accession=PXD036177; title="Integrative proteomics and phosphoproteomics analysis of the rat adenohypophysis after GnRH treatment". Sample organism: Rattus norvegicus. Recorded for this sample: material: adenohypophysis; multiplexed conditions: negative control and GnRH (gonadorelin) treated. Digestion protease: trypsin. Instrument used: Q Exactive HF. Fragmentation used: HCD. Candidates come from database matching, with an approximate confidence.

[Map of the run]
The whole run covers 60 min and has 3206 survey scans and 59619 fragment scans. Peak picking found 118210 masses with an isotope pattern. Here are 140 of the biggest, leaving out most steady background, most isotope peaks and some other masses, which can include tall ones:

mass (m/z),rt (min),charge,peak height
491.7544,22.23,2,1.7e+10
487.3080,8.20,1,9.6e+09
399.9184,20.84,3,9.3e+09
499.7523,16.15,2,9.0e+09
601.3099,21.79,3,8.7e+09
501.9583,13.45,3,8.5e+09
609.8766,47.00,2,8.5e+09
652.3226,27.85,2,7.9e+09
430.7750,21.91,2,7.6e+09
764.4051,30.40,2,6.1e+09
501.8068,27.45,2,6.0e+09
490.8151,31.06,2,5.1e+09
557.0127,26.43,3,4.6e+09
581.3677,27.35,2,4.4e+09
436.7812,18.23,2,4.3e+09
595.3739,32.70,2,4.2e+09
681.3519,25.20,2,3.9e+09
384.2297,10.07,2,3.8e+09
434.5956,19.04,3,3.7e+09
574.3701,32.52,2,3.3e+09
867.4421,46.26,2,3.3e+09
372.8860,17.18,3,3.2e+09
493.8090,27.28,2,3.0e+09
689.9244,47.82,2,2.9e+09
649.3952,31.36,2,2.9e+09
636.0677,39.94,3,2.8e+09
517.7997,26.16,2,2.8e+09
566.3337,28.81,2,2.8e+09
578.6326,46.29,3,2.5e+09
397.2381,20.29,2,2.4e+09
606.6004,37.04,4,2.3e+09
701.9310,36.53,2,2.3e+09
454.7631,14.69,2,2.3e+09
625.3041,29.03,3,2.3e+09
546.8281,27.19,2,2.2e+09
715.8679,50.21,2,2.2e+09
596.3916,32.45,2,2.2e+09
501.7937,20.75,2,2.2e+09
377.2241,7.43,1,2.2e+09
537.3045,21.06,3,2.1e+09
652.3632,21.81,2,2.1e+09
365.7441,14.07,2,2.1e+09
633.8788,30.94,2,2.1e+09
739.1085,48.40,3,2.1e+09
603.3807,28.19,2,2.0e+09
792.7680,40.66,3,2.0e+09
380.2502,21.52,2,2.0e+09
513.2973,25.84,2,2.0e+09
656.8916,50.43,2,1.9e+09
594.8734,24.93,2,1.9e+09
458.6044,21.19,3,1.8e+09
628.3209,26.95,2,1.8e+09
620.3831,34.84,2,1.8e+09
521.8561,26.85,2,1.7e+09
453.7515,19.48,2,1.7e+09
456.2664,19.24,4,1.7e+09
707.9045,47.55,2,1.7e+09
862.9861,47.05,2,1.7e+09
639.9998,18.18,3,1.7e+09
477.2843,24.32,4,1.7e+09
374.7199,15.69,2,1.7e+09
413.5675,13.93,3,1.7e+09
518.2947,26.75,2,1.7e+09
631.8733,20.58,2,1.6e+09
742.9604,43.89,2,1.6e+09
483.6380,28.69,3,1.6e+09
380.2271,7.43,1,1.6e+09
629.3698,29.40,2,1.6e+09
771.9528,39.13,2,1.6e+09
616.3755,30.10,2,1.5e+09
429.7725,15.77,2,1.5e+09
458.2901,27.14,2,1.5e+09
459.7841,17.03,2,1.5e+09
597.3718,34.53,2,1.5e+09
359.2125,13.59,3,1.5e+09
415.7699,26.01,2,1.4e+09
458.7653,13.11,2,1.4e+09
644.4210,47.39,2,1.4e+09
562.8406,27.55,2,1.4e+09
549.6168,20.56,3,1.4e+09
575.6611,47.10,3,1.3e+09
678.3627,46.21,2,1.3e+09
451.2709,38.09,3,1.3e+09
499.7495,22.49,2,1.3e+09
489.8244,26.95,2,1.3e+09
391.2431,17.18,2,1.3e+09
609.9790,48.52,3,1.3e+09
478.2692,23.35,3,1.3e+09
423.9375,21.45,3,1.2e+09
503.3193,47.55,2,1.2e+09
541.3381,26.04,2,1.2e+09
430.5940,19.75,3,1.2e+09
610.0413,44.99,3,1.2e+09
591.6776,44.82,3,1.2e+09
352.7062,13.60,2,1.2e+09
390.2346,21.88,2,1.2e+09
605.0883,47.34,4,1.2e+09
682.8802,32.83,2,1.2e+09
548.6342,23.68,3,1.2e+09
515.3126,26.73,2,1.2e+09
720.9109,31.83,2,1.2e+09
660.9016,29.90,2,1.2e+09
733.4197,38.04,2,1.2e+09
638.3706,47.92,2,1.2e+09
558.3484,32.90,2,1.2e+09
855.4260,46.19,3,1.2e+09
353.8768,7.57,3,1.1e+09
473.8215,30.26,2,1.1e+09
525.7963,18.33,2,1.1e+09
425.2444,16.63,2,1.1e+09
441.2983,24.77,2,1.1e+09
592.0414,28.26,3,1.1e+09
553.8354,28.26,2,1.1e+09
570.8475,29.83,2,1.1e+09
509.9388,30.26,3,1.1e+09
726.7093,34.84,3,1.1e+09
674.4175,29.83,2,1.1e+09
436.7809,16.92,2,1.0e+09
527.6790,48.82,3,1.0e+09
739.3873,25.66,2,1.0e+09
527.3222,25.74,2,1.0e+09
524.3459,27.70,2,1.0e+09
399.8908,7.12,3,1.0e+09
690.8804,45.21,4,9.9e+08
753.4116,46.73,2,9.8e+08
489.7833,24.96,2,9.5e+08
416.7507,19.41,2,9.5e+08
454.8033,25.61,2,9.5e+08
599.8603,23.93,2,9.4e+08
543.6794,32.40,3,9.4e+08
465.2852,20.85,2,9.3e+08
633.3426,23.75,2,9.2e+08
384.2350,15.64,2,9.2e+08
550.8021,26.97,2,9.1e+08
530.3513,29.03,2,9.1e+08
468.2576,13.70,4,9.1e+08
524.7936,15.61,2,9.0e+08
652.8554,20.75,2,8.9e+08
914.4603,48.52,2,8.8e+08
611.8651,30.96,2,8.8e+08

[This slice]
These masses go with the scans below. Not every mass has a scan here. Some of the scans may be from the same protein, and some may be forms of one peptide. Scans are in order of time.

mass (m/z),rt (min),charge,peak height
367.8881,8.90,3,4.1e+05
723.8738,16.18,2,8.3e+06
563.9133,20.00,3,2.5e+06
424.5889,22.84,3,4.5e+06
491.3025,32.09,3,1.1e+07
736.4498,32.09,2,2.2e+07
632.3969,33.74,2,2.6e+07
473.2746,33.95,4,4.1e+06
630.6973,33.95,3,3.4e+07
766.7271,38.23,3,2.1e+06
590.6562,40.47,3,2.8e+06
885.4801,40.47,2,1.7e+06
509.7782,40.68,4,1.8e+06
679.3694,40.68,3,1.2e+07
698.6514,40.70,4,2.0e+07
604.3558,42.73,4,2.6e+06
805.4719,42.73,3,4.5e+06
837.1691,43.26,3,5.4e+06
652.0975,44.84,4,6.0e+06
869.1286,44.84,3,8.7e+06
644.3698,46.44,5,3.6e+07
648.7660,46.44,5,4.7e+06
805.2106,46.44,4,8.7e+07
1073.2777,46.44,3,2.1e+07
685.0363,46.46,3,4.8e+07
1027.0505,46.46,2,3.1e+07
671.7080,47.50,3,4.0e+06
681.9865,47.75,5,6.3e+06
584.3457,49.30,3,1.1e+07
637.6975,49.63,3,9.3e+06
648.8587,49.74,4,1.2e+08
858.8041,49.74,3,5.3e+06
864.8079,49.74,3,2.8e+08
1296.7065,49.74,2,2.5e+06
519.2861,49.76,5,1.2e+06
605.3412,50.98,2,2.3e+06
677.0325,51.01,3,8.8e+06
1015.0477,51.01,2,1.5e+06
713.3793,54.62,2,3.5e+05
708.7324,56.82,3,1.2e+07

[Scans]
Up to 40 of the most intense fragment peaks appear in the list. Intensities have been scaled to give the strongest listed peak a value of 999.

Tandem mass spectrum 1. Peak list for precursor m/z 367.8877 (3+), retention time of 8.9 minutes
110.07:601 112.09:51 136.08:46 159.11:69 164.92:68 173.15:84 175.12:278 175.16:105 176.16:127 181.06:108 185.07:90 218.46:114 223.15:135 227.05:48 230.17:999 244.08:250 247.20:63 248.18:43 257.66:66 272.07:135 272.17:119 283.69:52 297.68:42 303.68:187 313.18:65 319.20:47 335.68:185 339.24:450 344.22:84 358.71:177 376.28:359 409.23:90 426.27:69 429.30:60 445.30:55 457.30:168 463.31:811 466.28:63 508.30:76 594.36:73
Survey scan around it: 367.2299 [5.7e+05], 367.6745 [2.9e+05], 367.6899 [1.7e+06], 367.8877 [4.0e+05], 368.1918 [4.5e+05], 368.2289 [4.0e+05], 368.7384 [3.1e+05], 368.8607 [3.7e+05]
Plausible peptides:
#1 (tmt)-NIHVHPR (almost certain)
Protein: 6-phosphofructo-2-kinase/fructose-2,6-bisphosphatase 2 (Pfkfb2, Q9JJH5)
Assignments: 175.12 y1; 272.17 y2; 409.23 y3; 508.30 y4; 344.22 b1; 457.30 b2; 594.36 b3; 297.68 b3^2+; 429.30 a2; 110.07 imm. H; 112.09 imm. R-NH3; 230.17 intact tag

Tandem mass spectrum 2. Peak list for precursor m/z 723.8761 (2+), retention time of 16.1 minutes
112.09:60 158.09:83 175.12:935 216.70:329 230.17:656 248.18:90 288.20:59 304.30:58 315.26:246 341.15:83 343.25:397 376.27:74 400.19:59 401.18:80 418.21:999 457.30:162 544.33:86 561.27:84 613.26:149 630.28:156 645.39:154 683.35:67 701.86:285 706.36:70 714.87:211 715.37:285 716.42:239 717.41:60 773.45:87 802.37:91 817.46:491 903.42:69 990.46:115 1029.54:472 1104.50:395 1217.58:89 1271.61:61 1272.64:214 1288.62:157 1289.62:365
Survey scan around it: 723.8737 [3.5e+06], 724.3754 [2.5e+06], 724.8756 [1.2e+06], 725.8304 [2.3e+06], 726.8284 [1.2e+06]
Plausible peptides:
#1 (tmt)-INSTATPDQDR (almost certain)
Protein: STE20-like serine/threonine-protein kinase (Slk, O08815)
Assignments: 175.12 y1; 418.21 y3; 630.28 y5; 802.37 y7; 903.42 y8; 990.46 y9; 1104.50 y10; 343.25 b1; 457.30 b2; 544.33 b3; 716.42 b5; 817.46 b6; 1029.54 b8; 1272.64 b10; 158.09 y1-NH3; 400.19 y3-H2O; 401.18 y3-NH3; 613.26 y5-NH3; 315.26 a1; 714.87 parent-H2O^2+; 715.37 parent-NH3^2+; 341.15 internal PDQ; 112.09 imm. R-NH3; 230.17 intact tag

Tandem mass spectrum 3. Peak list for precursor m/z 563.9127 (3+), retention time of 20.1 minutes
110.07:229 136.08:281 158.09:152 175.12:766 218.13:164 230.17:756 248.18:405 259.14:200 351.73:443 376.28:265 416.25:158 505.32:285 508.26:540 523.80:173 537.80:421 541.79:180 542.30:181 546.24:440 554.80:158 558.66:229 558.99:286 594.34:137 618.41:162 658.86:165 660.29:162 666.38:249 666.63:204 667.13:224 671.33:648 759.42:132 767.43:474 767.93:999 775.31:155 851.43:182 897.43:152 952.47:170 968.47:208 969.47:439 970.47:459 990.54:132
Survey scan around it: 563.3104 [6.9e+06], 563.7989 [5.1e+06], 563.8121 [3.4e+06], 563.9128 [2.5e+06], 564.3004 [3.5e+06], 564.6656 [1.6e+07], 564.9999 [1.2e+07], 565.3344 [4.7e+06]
Plausible peptides:
#1 (tmt)-YDYPM(ox)DNPNC(cam)R (almost certain)
Protein: Phosphatidylinositol 4-kinase type 2-alpha (Pi4k2a, Q99M64)
Assignments: 175.12 y1; 546.24 y4; 660.29 y5; 775.31 y6; 508.26 b2; 671.33 b3; 158.09 y1-NH3; 136.08 imm. Y; 230.17 intact tag

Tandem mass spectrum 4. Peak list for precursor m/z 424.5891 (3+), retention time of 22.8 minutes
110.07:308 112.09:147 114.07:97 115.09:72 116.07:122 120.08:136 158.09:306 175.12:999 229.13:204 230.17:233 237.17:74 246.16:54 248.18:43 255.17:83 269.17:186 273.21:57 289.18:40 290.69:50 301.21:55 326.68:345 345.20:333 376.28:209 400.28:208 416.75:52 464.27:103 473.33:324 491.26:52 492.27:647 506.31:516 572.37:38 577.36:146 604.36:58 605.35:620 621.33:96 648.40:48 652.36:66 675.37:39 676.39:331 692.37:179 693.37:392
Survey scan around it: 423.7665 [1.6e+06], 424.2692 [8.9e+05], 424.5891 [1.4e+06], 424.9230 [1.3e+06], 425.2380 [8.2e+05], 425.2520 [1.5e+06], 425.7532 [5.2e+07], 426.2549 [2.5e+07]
Plausible peptides:
#1 (tmt)-AVHDFPK(tmt) (almost certain)
Protein: STE20-related kinase adapter protein alpha (Strada, Q7TNZ6)
Assignments: 376.28 y1; 473.33 y2; 237.17 y2^2+; 301.21 b1; 400.28 b2; 269.17 b3^2+; 652.36 b4; 326.68 b4^2+; 273.21 a1; 110.07 imm. H; 120.08 imm. F; 230.17 intact tag

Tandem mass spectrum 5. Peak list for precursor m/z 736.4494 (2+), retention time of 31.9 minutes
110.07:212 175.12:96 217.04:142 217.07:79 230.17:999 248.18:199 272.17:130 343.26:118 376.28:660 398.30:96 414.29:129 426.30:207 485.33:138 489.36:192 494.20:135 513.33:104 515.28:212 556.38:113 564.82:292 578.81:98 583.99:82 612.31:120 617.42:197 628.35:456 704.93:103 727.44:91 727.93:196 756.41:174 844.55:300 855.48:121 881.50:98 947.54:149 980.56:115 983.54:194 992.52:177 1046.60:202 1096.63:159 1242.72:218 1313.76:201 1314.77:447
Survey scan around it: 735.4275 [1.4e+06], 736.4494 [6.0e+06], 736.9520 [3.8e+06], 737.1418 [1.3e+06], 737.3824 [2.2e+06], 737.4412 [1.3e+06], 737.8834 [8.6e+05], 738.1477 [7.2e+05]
Plausible peptides:
#1 (tmt)-PVSDQVQIK(tmt) (almost certain)
Protein: PAT complex subunit CCDC47 (Ccdc47, Q5U2X6)
Assignments: 376.28 y1; 489.36 y2; 617.42 y3; 844.55 y5; 1046.60 y7; 426.30 b2; 513.33 b3; 628.35 b4; 756.41 b5; 855.48 b6; 983.54 b7; 1096.63 b8; 398.30 a2; 485.33 a3; 727.44 parent-H2O^2+; 727.93 parent-NH3^2+; 230.17 intact tag

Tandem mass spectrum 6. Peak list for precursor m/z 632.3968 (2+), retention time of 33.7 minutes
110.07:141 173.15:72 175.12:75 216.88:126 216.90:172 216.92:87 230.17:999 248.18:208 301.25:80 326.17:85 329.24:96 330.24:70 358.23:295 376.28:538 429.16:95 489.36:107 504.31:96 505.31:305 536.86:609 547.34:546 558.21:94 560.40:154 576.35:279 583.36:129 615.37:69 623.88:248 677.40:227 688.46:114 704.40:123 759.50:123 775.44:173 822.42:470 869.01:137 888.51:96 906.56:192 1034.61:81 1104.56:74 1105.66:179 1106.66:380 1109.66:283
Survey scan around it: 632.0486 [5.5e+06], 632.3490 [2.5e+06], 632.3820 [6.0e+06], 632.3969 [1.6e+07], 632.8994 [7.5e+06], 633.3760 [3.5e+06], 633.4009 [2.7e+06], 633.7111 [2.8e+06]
Plausible peptides:
#1 (tmt)-QFAQALK(tmt) (almost certain)
Protein: 6-phosphofructo-2-kinase/fructose-2,6-bisphosphatase 2 (Pfkfb2, Q9JJH5)
Assignments: 376.28 y1; 489.36 y2; 560.40 y3; 688.46 y4; 759.50 y5; 906.56 y6; 358.23 b1; 704.40 b4; 775.44 b5; 888.51 b6; 330.24 a1; 623.88 parent-NH3^2+; 230.17 intact tag

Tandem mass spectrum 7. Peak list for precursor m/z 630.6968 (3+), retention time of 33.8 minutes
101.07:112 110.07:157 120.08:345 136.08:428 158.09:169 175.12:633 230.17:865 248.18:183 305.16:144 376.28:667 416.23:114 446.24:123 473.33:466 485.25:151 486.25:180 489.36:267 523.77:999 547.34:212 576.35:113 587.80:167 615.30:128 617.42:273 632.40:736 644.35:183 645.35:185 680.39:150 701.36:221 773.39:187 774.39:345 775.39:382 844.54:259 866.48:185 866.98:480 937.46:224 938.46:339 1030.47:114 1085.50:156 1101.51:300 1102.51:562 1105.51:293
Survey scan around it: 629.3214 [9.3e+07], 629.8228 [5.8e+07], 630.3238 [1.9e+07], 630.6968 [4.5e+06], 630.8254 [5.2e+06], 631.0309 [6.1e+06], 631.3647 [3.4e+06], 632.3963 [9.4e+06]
Against scan 5, this peptide measures about 418.18 Da heavier. Recurring here: scan 5's y1, y2, y3 and y5.
Plausible peptides:
#1 (tmt)-MMRPVSDQVQIK(tmt) (highly likely)
Protein: PAT complex subunit CCDC47 (Ccdc47, Q5U2X6)
Assignments: 376.28 y1; 489.36 y2; 617.42 y3; 844.54 y5; 523.77 b7^2+; 587.80 b8^2+; 701.36 b10^2+; 101.07 imm. Q; 230.17 intact tag

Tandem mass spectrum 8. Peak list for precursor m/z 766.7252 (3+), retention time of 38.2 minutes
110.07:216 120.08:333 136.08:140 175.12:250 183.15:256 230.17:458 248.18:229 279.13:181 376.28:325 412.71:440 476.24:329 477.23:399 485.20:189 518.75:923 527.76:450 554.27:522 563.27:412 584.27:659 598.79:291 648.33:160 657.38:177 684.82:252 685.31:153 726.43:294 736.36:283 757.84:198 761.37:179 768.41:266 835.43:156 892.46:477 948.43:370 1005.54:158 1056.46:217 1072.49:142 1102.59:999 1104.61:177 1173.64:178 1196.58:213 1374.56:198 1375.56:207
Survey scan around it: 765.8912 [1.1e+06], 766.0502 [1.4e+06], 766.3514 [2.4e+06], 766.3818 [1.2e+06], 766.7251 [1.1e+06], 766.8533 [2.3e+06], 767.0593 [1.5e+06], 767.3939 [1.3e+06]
Plausible peptides:
#1 (tmt)-GVGHEDETAAPIGVVETTMR (almost certain)
Protein: a variant or close relative of Interferon-gamma-inducible GTPase Ifgga1 protein (RGD1309362, Q4V797)
Assignments: 175.12 y1; 736.36 y6; 835.43 y7; 892.46 y8; 1005.54 y9; 1102.59 y10; 1173.64 y11; 412.71 b6^2+; 477.23 b7^2+; 527.76 b8^2+; 563.27 b9^2+; 1196.58 b10; 598.79 b10^2+; 518.75 b8-H2O^2+; 554.27 b9-H2O^2+; 110.07 imm. H; 230.17 intact tag

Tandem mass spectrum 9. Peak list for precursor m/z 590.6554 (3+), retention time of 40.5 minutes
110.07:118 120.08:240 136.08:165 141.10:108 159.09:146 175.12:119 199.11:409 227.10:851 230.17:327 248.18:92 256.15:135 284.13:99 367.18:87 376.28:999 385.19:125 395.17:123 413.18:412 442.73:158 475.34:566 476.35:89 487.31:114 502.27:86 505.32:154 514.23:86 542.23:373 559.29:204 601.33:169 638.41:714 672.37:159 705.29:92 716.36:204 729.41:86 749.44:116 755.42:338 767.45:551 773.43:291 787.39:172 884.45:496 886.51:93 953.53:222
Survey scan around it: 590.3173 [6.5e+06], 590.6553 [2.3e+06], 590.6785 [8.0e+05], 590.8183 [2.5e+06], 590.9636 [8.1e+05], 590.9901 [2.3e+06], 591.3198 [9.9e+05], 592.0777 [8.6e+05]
Plausible peptides:
#1 (tmt)-AEEITIPADVTPER (almost certain)
Protein: Mitochondrial Rho GTPase (Rhot1, A1L1L6)
Assignments: 175.12 y1; 502.27 y4; 601.33 y5; 716.36 y6; 787.39 y7; 884.45 y8; 442.73 y8^2+; 559.29 b3; 672.37 b4; 773.43 b5; 886.51 b6; 755.42 b5-H2O; 230.17 intact tag

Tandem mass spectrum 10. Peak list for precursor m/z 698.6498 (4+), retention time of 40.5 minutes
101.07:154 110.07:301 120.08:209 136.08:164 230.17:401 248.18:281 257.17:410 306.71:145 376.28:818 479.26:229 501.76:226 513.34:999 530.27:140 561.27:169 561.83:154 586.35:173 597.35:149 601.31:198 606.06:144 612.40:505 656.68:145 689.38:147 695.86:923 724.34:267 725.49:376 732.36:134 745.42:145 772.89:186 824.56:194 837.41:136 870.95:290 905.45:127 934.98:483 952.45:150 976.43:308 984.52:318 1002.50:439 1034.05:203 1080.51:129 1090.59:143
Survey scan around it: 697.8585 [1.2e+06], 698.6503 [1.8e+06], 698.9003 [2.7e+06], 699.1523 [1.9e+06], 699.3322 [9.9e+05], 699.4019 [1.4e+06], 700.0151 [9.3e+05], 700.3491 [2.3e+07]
Plausible peptides: no confident match

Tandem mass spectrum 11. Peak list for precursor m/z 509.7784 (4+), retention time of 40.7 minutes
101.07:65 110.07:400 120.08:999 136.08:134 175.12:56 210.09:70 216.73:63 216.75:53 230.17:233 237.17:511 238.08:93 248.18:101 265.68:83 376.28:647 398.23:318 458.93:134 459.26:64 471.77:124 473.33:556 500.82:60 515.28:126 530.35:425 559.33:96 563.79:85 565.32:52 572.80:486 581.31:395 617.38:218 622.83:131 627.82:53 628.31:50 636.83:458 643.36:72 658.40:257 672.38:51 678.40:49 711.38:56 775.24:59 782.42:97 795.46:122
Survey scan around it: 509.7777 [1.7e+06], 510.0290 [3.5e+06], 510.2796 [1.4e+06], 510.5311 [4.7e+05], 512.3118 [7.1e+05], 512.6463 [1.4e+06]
Plausible peptides:
#1 (tmt)-IESVHFSDQFSGPK(tmt) (almost certain)
Protein: PAT complex subunit CCDC47 (Ccdc47, Q5U2X6)
Assignments: 376.28 y1; 473.33 y2; 237.17 y2^2+; 530.35 y3; 265.68 y3^2+; 617.38 y4; 559.33 b3; 658.40 b4; 795.46 b5; 398.23 b5^2+; 471.77 b6^2+; 515.28 b7^2+; 572.80 b8^2+; 636.83 b9^2+; 563.79 b8-H2O^2+; 627.82 b9-H2O^2+; 628.31 b9-NH3^2+; 101.07 imm. Q; 110.07 imm. H; 120.08 imm. F; 230.17 intact tag

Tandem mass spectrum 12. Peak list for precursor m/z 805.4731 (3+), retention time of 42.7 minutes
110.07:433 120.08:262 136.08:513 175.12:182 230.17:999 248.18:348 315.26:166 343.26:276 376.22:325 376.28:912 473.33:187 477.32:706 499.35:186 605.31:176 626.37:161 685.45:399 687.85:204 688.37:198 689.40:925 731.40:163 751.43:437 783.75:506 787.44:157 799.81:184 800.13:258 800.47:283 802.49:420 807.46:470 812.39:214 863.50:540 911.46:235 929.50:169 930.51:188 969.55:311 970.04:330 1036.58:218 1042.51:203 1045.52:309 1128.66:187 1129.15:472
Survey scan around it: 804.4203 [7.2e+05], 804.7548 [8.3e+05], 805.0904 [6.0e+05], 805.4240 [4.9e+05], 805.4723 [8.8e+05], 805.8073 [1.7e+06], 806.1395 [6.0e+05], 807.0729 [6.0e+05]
Plausible peptides:
#1 (tmt)-IMQEEGQPLK(tmt)LPDTK(tmt) (almost certain)
Protein: PAT complex subunit CCDC47 (Ccdc47, Q5U2X6)
Assignments: 376.28 y1; 477.32 y2; 689.40 y4; 802.49 y5; 685.45 y8^2+; 1036.58 y14^2+; 343.26 b1; 731.40 b4; 1045.52 b7; 863.50 b11^2+; 969.55 b13^2+; 315.26 a1; 230.17 intact tag
Looks chimeric with: (tmt)-GVIHDPYSEFMVEEHELR, 3+, precursor 806.07. Ions: 175.12 y1; 499.35 b3; 751.43 b5; 812.39 y6; 911.46 y7; 1042.51 y8

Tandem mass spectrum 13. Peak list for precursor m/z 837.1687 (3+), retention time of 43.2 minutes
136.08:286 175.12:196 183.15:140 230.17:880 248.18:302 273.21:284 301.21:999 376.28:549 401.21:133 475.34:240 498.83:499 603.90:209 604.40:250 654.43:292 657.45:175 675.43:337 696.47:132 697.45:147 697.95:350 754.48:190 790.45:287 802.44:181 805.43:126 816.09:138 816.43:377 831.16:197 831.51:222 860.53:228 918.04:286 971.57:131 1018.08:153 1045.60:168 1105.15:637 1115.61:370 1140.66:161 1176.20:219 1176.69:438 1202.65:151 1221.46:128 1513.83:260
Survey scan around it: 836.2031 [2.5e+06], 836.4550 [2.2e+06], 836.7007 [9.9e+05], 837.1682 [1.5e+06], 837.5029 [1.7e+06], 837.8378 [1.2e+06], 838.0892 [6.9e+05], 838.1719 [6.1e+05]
Plausible peptides: unknown

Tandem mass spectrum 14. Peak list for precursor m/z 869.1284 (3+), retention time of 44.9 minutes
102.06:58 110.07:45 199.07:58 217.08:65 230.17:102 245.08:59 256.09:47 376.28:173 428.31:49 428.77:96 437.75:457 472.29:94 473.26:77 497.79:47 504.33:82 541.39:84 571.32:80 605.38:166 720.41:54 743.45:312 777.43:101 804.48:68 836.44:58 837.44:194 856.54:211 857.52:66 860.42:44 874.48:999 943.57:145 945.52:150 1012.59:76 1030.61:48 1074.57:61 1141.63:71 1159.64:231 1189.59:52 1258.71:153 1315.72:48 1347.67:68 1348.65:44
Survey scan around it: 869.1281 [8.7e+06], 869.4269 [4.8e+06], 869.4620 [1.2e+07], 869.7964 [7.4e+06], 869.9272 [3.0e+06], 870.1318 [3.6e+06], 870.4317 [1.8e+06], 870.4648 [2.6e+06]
Plausible peptides:
#1 (tmt)-VVISDISSEVGTDEAPGDTQK(tmt) (almost certain)
Protein: a variant or close relative of STE20-like serine/threonine-protein kinase (Slk, O08815)
Assignments: 376.28 y1; 504.33 y2; 605.38 y3; 720.41 y4; 777.43 y5; 874.48 y6; 437.75 y6^2+; 945.52 y7; 473.26 y7^2+; 1074.57 y8; 1189.59 y9; 1347.67 y11; 541.39 b3; 743.45 b5; 856.54 b6; 943.57 b7; 1030.61 b8; 1159.64 b9; 1258.71 b10; 1012.59 b8-H2O; 1141.63 b9-H2O; 199.07 internal SE-H2O; 217.08 internal SE; 245.08 internal DE; 102.06 imm. E; 230.17 intact tag

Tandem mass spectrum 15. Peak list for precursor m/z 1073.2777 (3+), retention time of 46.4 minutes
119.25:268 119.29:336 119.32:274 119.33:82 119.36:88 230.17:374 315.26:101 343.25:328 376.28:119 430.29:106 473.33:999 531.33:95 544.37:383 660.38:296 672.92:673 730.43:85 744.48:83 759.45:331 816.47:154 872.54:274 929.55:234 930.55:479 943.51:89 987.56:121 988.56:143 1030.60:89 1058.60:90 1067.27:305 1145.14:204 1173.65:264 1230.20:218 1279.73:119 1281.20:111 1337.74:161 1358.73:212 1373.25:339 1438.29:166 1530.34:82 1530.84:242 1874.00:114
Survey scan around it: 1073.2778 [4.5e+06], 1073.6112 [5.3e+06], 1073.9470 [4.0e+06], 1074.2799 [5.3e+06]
Plausible peptides:
#1 (tmt)-ISTEVGITNVDLSTVDK(tmt)DQSIAPK(tmt) (almost certain)
Protein: Dolichyl-diphosphooligosaccharide--protein glycosyltransferase subunit 2 (Rpn2, P25235)
Assignments: 376.28 y1; 473.33 y2; 544.37 y3; 744.48 y5; 872.54 y6; 987.56 y7; 672.92 y8^2+; 730.43 y9^2+; 930.55 y13^2+; 1145.14 y17^2+; 1230.20 y19^2+; 1279.73 y20^2+; 1438.29 y23^2+; 343.25 b1; 430.29 b2; 531.33 b3; 660.38 b4; 759.45 b5; 816.47 b6; 929.55 b7; 1030.60 b8; 1358.73 b11; 1874.00 b16; 1173.65 b18^2+; 1281.20 b20^2+; 1337.74 b21^2+; 1373.25 b22^2+; 315.26 a1; 1067.27 parent-H2O^3+; 230.17 intact tag; 988.56 y7 isotope

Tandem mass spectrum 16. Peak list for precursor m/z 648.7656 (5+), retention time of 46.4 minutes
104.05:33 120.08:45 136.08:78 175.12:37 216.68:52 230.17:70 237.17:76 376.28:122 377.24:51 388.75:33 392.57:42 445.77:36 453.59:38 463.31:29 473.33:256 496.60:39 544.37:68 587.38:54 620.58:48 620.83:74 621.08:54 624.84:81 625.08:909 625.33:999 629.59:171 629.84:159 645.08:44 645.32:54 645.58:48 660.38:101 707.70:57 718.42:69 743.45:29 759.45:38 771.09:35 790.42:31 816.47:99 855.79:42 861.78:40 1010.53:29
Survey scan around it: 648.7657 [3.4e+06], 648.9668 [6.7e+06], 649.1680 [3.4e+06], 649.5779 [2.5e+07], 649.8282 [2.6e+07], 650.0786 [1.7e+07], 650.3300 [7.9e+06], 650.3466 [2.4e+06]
Plausible peptides:
#1 (tmt)-ISTEVGITNVDLSTVDK(tmt)DQSIAPK(tmt) + a sodium ion in place of a proton (+21.982 Da) (site open) (about even)
Protein: Dolichyl-diphosphooligosaccharide--protein glycosyltransferase subunit 2 (Rpn2, P25235), if the peptide is right
Assignments: 376.28 y1; 473.33 y2; 237.17 y2^2+; 544.37 y3; 771.09 y17^3+; 660.38 b4; 759.45 b5; 816.47 b6; 230.17 intact tag

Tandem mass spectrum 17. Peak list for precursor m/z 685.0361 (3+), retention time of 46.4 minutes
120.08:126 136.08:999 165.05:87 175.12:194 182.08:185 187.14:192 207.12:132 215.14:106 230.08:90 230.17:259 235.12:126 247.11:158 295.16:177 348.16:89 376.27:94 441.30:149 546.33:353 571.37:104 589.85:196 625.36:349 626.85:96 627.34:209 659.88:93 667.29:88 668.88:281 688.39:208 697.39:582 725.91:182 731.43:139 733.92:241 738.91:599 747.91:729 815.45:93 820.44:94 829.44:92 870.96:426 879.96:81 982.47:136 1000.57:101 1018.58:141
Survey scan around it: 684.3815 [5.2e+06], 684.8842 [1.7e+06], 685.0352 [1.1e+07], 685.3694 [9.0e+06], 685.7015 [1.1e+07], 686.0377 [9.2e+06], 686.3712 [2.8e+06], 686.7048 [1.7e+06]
Plausible peptides:
#1 (tmt)-K(tmt)IEFDSASGTYTLY (almost certain)
Protein: Dolichyl-diphosphooligosaccharide--protein glycosyltransferase subunit 2 (Rpn2, P25235)
Assignments: 182.08 y1; 295.16 y2; 546.33 b5^2+; 589.85 b6^2+; 625.36 b7^2+; 668.88 b8^2+; 697.39 b9^2+; 747.91 b10^2+; 879.96 b12^2+; 659.88 b8-H2O^2+; 688.39 b9-H2O^2+; 738.91 b10-H2O^2+; 820.44 b11-H2O^2+; 870.96 b12-H2O^2+; 187.14 internal TL-CO; 215.14 internal TL; 120.08 imm. F; 136.08 imm. Y; 230.17 intact tag

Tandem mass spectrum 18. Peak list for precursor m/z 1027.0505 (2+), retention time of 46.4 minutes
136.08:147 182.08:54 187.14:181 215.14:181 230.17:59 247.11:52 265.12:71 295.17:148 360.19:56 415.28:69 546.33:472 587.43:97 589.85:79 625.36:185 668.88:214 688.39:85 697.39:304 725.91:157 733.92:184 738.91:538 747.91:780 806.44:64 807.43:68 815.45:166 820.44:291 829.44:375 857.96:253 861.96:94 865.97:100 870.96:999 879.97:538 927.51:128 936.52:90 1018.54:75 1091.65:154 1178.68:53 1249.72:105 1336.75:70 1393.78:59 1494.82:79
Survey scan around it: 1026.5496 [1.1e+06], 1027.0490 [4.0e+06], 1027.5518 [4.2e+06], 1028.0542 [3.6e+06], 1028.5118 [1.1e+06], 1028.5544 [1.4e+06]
Same neutral mass as scan 17, in a different charge state and at about the same time. The peaks in common include scan 17's b7^2+, b8^2+, b9^2+, b10^2+, b12^2+, y1 and y2.
Plausible peptides:
#1 (tmt)-K(tmt)IEFDSASGTYTLY (almost certain)
Protein: Dolichyl-diphosphooligosaccharide--protein glycosyltransferase subunit 2 (Rpn2, P25235)
Assignments: 182.08 y1; 295.17 y2; 587.43 b1; 1091.65 b5; 1178.68 b6; 1249.72 b7; 625.36 b7^2+; 1336.75 b8; 668.88 b8^2+; 1393.78 b9; 697.39 b9^2+; 1494.82 b10; 747.91 b10^2+; 879.97 b12^2+; 936.52 b13^2+; 688.39 b9-H2O^2+; 738.91 b10-H2O^2+; 820.44 b11-H2O^2+; 870.96 b12-H2O^2+; 927.51 b13-H2O^2+; 1018.54 parent-NH3^2+; 187.14 internal TL-CO; 215.14 internal TL; 247.11 internal TY-H2O; 265.12 internal TY; 136.08 imm. Y; 230.17 intact tag

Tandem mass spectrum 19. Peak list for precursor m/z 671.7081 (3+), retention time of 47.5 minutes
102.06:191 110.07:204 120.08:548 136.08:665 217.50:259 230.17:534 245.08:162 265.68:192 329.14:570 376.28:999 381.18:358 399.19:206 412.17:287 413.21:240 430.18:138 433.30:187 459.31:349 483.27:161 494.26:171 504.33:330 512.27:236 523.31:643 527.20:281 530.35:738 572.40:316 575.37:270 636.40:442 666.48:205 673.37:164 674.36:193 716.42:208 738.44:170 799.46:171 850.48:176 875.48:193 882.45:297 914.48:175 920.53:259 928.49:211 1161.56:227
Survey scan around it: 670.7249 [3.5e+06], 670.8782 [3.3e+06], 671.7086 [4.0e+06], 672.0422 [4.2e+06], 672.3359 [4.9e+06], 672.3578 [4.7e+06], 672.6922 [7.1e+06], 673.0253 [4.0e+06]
Plausible peptides: not identified

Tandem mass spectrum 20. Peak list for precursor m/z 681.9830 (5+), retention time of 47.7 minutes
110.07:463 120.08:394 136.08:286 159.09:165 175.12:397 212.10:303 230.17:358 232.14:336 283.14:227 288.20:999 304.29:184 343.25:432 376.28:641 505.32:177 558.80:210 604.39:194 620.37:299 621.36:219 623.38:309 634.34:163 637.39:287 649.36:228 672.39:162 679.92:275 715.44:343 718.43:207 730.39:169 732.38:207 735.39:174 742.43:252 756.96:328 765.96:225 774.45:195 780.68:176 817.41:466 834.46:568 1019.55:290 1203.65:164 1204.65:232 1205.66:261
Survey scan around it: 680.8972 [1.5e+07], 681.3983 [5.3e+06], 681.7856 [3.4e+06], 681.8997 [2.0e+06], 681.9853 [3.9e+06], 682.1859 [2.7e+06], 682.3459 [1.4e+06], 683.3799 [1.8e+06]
Plausible peptides:
#1 (tmt)-LSK(tmt)EETVLATVQ(deam)ALHTASHLSQQADLR (about even)
#2 (tmt)-LSK(tmt)EETVLATVQALHTASHLSQQADLR with an M+1 precursor (about even)
The 1 Da shift has two readings: isotope or deamidation.
Protein: Dolichyl-diphosphooligosaccharide--protein glycosyltransferase subunit 2 (Rpn2, P25235)
Assignments (best match): 175.12 y1; 288.20 y2; 730.39 y6; 817.41 y7; 732.38 y13^2+; 343.25 b1; 623.38 b7^2+; 679.92 b8^2+; 715.44 b9^2+; 765.96 b10^2+; 756.96 b10-H2O^2+; 110.07 imm. H; 230.17 intact tag

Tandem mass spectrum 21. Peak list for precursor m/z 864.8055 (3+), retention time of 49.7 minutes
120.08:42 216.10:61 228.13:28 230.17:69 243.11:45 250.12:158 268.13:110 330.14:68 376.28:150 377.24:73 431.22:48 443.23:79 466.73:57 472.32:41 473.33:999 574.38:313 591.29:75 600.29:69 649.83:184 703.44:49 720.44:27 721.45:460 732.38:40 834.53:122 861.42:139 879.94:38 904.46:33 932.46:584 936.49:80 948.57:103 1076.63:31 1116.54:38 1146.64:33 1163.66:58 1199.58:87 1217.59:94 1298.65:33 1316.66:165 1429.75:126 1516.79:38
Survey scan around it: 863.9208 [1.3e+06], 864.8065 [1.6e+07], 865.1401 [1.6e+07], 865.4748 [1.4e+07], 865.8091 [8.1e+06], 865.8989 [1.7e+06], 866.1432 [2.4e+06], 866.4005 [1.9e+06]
Plausible peptides:
#1 (tmt)-FPEEEAPSTVLSQNLFTPK(tmt) (almost certain)
Protein: Dolichyl-diphosphooligosaccharide--protein glycosyltransferase subunit 2 (Rpn2, P25235)
Assignments: 376.28 y1; 473.33 y2; 574.38 y3; 721.45 y4; 834.53 y5; 948.57 y6; 1076.63 y7; 1163.66 y8; 377.24 b1; 732.38 b4; 861.42 b5; 932.46 b6; 1116.54 b8; 1217.59 b9; 1316.66 b10; 1429.75 b11; 703.44 y4-H2O; 1146.64 y8-NH3; 1199.58 b9-H2O; 1298.65 b10-H2O; 904.46 a6; 216.10 internal SQ; 228.13 internal NL; 243.11 internal QN; 330.14 internal SQN; 443.23 internal LSQN; 120.08 imm. F; 230.17 intact tag

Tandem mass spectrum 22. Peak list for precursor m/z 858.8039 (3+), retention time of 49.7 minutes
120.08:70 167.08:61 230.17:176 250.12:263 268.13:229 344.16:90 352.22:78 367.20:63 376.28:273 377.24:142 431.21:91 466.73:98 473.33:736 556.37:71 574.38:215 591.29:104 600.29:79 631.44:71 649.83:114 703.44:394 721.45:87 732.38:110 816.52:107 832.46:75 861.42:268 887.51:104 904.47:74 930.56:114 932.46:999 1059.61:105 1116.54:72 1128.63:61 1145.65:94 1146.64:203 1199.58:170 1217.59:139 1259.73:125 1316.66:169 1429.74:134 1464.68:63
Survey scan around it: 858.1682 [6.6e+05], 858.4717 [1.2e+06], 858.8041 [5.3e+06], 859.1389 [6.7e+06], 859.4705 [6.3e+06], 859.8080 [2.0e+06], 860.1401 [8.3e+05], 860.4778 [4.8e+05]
Plausible peptides: not identified

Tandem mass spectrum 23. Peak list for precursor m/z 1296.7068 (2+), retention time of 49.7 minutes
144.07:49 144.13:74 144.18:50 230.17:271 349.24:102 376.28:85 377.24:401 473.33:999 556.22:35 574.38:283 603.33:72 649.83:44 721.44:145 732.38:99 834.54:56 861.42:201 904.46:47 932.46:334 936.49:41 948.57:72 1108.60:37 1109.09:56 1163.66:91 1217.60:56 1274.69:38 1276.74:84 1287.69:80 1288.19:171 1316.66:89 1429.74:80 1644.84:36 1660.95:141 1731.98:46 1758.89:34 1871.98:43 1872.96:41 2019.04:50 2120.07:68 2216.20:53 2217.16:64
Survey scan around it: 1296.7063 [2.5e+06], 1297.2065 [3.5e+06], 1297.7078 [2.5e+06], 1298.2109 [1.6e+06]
The same neutral mass as scan 21, in a different charge state and at about the same time. Shared peaks include that scan's b11, y1, y2, y3, y4, y5, y6 and y8.
Plausible peptides:
#1 (tmt)-FPEEEAPSTVLSQNLFTPK(tmt) (almost certain)
Protein: Dolichyl-diphosphooligosaccharide--protein glycosyltransferase subunit 2 (Rpn2, P25235)
Assignments: 376.28 y1; 473.33 y2; 574.38 y3; 721.44 y4; 834.54 y5; 948.57 y6; 1163.66 y8; 1276.74 y9; 1660.95 y13; 1731.98 y14; 1108.60 y18^2+; 377.24 b1; 603.33 b3; 732.38 b4; 861.42 b5; 932.46 b6; 1217.60 b9; 1316.66 b10; 1429.74 b11; 1644.84 b13; 1758.89 b14; 2019.04 b16; 2120.07 b17; 349.24 a1; 904.46 a6; 1287.69 parent-H2O^2+; 1288.19 parent-NH3^2+; 556.22 internal PEEEA; 230.17 intact tag

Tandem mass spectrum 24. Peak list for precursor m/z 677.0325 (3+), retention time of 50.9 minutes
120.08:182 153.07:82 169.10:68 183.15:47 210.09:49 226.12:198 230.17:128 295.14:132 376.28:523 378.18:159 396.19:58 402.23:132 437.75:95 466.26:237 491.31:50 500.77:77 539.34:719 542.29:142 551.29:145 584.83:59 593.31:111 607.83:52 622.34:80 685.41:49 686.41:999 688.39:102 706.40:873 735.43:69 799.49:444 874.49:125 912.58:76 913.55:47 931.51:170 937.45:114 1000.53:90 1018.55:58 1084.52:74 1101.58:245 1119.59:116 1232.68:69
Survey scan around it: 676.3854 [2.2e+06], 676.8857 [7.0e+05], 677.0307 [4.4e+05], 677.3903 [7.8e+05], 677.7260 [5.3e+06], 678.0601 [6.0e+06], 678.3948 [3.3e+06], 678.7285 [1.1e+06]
Plausible peptides:
#1 (tmt)-NLSDYDFPILMDK(tmt) (almost certain)
Protein: Interferon-gamma-inducible GTPase Ifgga1 protein (RGD1309362, Q4V797)
Assignments: 376.28 y1; 491.31 y2; 622.34 y3; 735.43 y4; 937.45 b6; 1084.52 b7; 120.08 imm. F; 230.17 intact tag
Looks chimeric with: (tmt)-FESLPAGSTLIFYK(tmt), 3+, precursor 677.73. Ions: 539.34 y2; 593.31 b3; 686.41 y3; 706.40 b4; 799.49 y4; 874.49 b6; 912.58 y5; 931.51 b7; 1018.55 b8; 1119.59 b9; 1232.68 b10

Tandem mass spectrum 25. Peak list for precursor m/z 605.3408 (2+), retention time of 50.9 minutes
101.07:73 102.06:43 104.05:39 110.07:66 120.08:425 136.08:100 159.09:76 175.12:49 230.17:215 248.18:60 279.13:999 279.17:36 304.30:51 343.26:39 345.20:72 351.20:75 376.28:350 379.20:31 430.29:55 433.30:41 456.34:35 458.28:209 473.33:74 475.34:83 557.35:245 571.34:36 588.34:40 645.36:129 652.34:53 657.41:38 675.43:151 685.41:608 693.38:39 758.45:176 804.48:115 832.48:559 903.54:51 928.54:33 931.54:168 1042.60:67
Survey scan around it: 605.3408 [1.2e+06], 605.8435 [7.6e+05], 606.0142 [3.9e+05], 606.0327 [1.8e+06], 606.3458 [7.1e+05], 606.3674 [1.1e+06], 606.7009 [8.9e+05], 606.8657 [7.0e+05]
Plausible peptides:
#1 (tmt)-DIVQFVPY (almost certain)
Protein: Copine-1 (Cpne1, D4A1R8)
Assignments: 279.13 y2; 345.20 b1; 458.28 b2; 557.35 b3; 685.41 b4; 832.48 b5; 931.54 b6; 430.29 a2; 657.41 a4; 804.48 a5; 101.07 imm. Q; 120.08 imm. F; 136.08 imm. Y; 230.17 intact tag

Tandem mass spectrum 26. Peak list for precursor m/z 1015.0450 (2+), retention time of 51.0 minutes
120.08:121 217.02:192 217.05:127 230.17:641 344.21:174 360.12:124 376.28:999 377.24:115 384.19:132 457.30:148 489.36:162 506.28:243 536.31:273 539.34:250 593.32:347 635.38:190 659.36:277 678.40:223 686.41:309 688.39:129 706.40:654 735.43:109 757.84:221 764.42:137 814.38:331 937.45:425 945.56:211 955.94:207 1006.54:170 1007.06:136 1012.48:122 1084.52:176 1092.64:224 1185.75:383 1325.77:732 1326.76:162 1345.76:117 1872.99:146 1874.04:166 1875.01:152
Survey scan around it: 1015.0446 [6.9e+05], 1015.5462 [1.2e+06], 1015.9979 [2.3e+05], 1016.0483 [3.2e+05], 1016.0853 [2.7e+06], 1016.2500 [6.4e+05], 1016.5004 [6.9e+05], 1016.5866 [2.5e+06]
The same neutral mass as scan 24, at another charge and at about the same time. The peaks in common include that scan's b6, b7, y1 and y4.
Plausible peptides:
#1 (tmt)-NLSDYDFPILMDK(tmt) (almost certain)
Protein: Interferon-gamma-inducible GTPase Ifgga1 protein (RGD1309362, Q4V797)
Assignments: 376.28 y1; 735.43 y4; 945.56 y6; 1092.64 y7; 344.21 b1; 457.30 b2; 659.36 b4; 937.45 b6; 1084.52 b7; 1006.54 parent-NH3^2+; 120.08 imm. F; 230.17 intact tag

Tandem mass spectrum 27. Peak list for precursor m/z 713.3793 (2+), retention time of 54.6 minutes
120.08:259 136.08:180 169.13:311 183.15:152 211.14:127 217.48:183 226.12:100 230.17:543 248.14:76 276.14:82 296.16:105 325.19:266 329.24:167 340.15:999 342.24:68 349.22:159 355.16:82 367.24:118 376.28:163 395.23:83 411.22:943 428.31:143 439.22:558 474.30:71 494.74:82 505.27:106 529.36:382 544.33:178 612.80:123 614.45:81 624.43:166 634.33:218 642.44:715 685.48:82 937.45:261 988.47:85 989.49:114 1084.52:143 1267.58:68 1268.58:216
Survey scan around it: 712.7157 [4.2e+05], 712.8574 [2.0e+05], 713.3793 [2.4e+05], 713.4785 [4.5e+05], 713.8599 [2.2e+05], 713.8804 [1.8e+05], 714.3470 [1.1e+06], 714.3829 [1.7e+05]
Plausible peptides:
#1 (tmt)-NLSDYDFPIL (less likely)
Protein: Interferon-gamma-inducible GTPase Ifgga1 protein (RGD1309362, Q4V797), if the peptide is right
Assignments: 342.24 y3; 544.33 b3; 937.45 b6; 1084.52 b7; 120.08 imm. F; 136.08 imm. Y; 230.17 intact tag

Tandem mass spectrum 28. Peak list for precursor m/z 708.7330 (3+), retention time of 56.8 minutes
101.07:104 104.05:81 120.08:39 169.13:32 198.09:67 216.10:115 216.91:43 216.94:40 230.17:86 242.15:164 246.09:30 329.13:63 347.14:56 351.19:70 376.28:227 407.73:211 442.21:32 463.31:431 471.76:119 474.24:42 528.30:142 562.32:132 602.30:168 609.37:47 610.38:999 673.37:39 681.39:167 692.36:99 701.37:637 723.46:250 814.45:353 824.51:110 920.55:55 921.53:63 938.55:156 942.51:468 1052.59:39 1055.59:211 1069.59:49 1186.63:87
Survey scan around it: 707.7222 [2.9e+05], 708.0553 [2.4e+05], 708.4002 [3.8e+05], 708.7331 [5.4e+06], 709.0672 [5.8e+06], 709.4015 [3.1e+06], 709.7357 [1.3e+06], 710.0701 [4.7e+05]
Plausible peptides:
#1 (tmt)-EDQVIQLMNTIFSK(tmt) (almost certain)
Protein: Dolichyl-diphosphooligosaccharide--protein glycosyltransferase subunit 2 (Rpn2, P25235)
Assignments: 376.28 y1; 463.31 y2; 610.38 y3; 723.46 y4; 824.51 y5; 938.55 y6; 1069.59 y7; 474.24 b2; 602.30 b3; 701.37 b4; 814.45 b5; 942.51 b6; 1055.59 b7; 1186.63 b8; 920.55 y6-H2O; 921.53 y6-NH3; 673.37 a4; 198.09 internal NT-H2O; 216.10 internal NT; 242.15 internal IQ; 246.09 internal MN; 329.13 internal MNT-H2O; 347.14 internal MNT; 101.07 imm. Q; 104.05 imm. M; 120.08 imm. F; 230.17 intact tag

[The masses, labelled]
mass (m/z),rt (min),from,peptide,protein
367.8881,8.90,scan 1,(tmt)-NIHVHPR,Pfkfb2
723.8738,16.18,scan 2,(tmt)-INSTATPDQDR,Slk
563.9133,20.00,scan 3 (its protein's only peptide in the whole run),(tmt)-YDYPM(ox)DNPNC(cam)R,Pi4k2a (rests on one peptide)
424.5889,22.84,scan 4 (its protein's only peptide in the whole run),(tmt)-AVHDFPK(tmt),Strada (rests on one peptide)
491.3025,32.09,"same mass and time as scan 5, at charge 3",(tmt)-PVSDQVQIK(tmt),Ccdc47
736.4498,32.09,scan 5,(tmt)-PVSDQVQIK(tmt),Ccdc47
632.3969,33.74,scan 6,(tmt)-QFAQALK(tmt),Pfkfb2
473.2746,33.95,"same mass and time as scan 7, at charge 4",(tmt)-MMRPVSDQVQIK(tmt),Ccdc47
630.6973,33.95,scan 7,(tmt)-MMRPVSDQVQIK(tmt),Ccdc47
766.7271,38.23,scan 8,(tmt)-GVGHEDETAAPIGVVETTMR,a variant or close relative of Interferon-gamma-inducible GTPase Ifgga1 protein (Q4V797)
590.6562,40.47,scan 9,(tmt)-AEEITIPADVTPER,Rhot1
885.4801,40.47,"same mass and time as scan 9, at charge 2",(tmt)-AEEITIPADVTPER,Rhot1
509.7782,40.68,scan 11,(tmt)-IESVHFSDQFSGPK(tmt),Ccdc47
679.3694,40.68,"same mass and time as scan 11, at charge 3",(tmt)-IESVHFSDQFSGPK(tmt),Ccdc47
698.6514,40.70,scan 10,unlabelled,-
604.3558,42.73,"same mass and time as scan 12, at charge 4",(tmt)-IMQEEGQPLK(tmt)LPDTK(tmt),Ccdc47
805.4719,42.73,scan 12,(tmt)-IMQEEGQPLK(tmt)LPDTK(tmt),Ccdc47
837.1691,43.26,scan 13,unlabelled,-
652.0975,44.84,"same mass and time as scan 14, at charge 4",(tmt)-VVISDISSEVGTDEAPGDTQK(tmt),a variant or close relative of Slk
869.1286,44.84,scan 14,(tmt)-VVISDISSEVGTDEAPGDTQK(tmt),a variant or close relative of Slk
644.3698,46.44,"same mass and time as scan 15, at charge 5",(tmt)-ISTEVGITNVDLSTVDK(tmt)DQSIAPK(tmt),Rpn2
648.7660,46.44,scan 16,"(tmt)-ISTEVGITNVDLSTVDK(tmt)DQSIAPK(tmt), carrying a sodium ion in place of a proton (+21.982 Da) at an undetermined site (only a guess)","Rpn2, if the peptide is right"
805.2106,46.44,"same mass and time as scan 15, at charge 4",(tmt)-ISTEVGITNVDLSTVDK(tmt)DQSIAPK(tmt),Rpn2
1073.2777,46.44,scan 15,(tmt)-ISTEVGITNVDLSTVDK(tmt)DQSIAPK(tmt),Rpn2
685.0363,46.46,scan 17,(tmt)-K(tmt)IEFDSASGTYTLY,Rpn2
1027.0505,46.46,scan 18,(tmt)-K(tmt)IEFDSASGTYTLY,Rpn2
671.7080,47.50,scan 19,unlabelled,-
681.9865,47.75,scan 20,(tmt)-LSK(tmt)EETVLATVQ(deam)ALHTASHLSQQADLR (uncertain),Rpn2
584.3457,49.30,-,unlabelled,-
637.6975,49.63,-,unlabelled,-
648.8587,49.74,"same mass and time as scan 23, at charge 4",(tmt)-FPEEEAPSTVLSQNLFTPK(tmt),Rpn2
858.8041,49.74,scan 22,unlabelled,-
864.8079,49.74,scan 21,(tmt)-FPEEEAPSTVLSQNLFTPK(tmt),Rpn2
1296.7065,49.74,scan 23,(tmt)-FPEEEAPSTVLSQNLFTPK(tmt),Rpn2
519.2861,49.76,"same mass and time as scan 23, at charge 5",(tmt)-FPEEEAPSTVLSQNLFTPK(tmt),Rpn2
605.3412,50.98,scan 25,(tmt)-DIVQFVPY,Cpne1
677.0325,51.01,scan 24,(tmt)-NLSDYDFPILMDK(tmt),Interferon-gamma-inducible GTPase Ifgga1 protein (Q4V797)
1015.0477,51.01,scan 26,(tmt)-NLSDYDFPILMDK(tmt),Interferon-gamma-inducible GTPase Ifgga1 protein (Q4V797)
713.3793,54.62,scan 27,(tmt)-NLSDYDFPIL (only a guess),"Interferon-gamma-inducible GTPase Ifgga1 protein (Q4V797), if the peptide is right"
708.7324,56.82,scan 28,(tmt)-EDQVIQLMNTIFSK(tmt),Rpn2

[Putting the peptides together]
- Scans 1 and 6: 2 peptides of 6-phosphofructo-2-kinase/fructose-2,6-bisphosphatase 2 (Pfkfb2, Q9JJH5). These scans cover residues 247-253 and 283-289 of its 557 residues.
- Scans 2 and 14: 2 peptides of STE20-like serine/threonine-protein kinase (Slk, O08815) or of its close relatives.
- Scans 5, 7, 11 and 12: 4 peptides of PAT complex subunit CCDC47 (Ccdc47, Q5U2X6). These scans cover residues 237-248 and 328-356 of its 483 residues.
- Scans 8, 24 and 26: 2 peptides of Interferon-gamma-inducible GTPase Ifgga1 protein (RGD1309362, Q4V797) or of its close relatives. Scan 27 may belong here too.
- Scans 15, 17, 18, 20, 21, 23 and 28: 5 peptides of Dolichyl-diphosphooligosaccharide--protein glycosyltransferase subunit 2 (Rpn2, P25235). These scans cover residues 152-178, 230-243, 369-392, 469-482 and 505-523 of its 631 residues. Scan 16 may belong here too.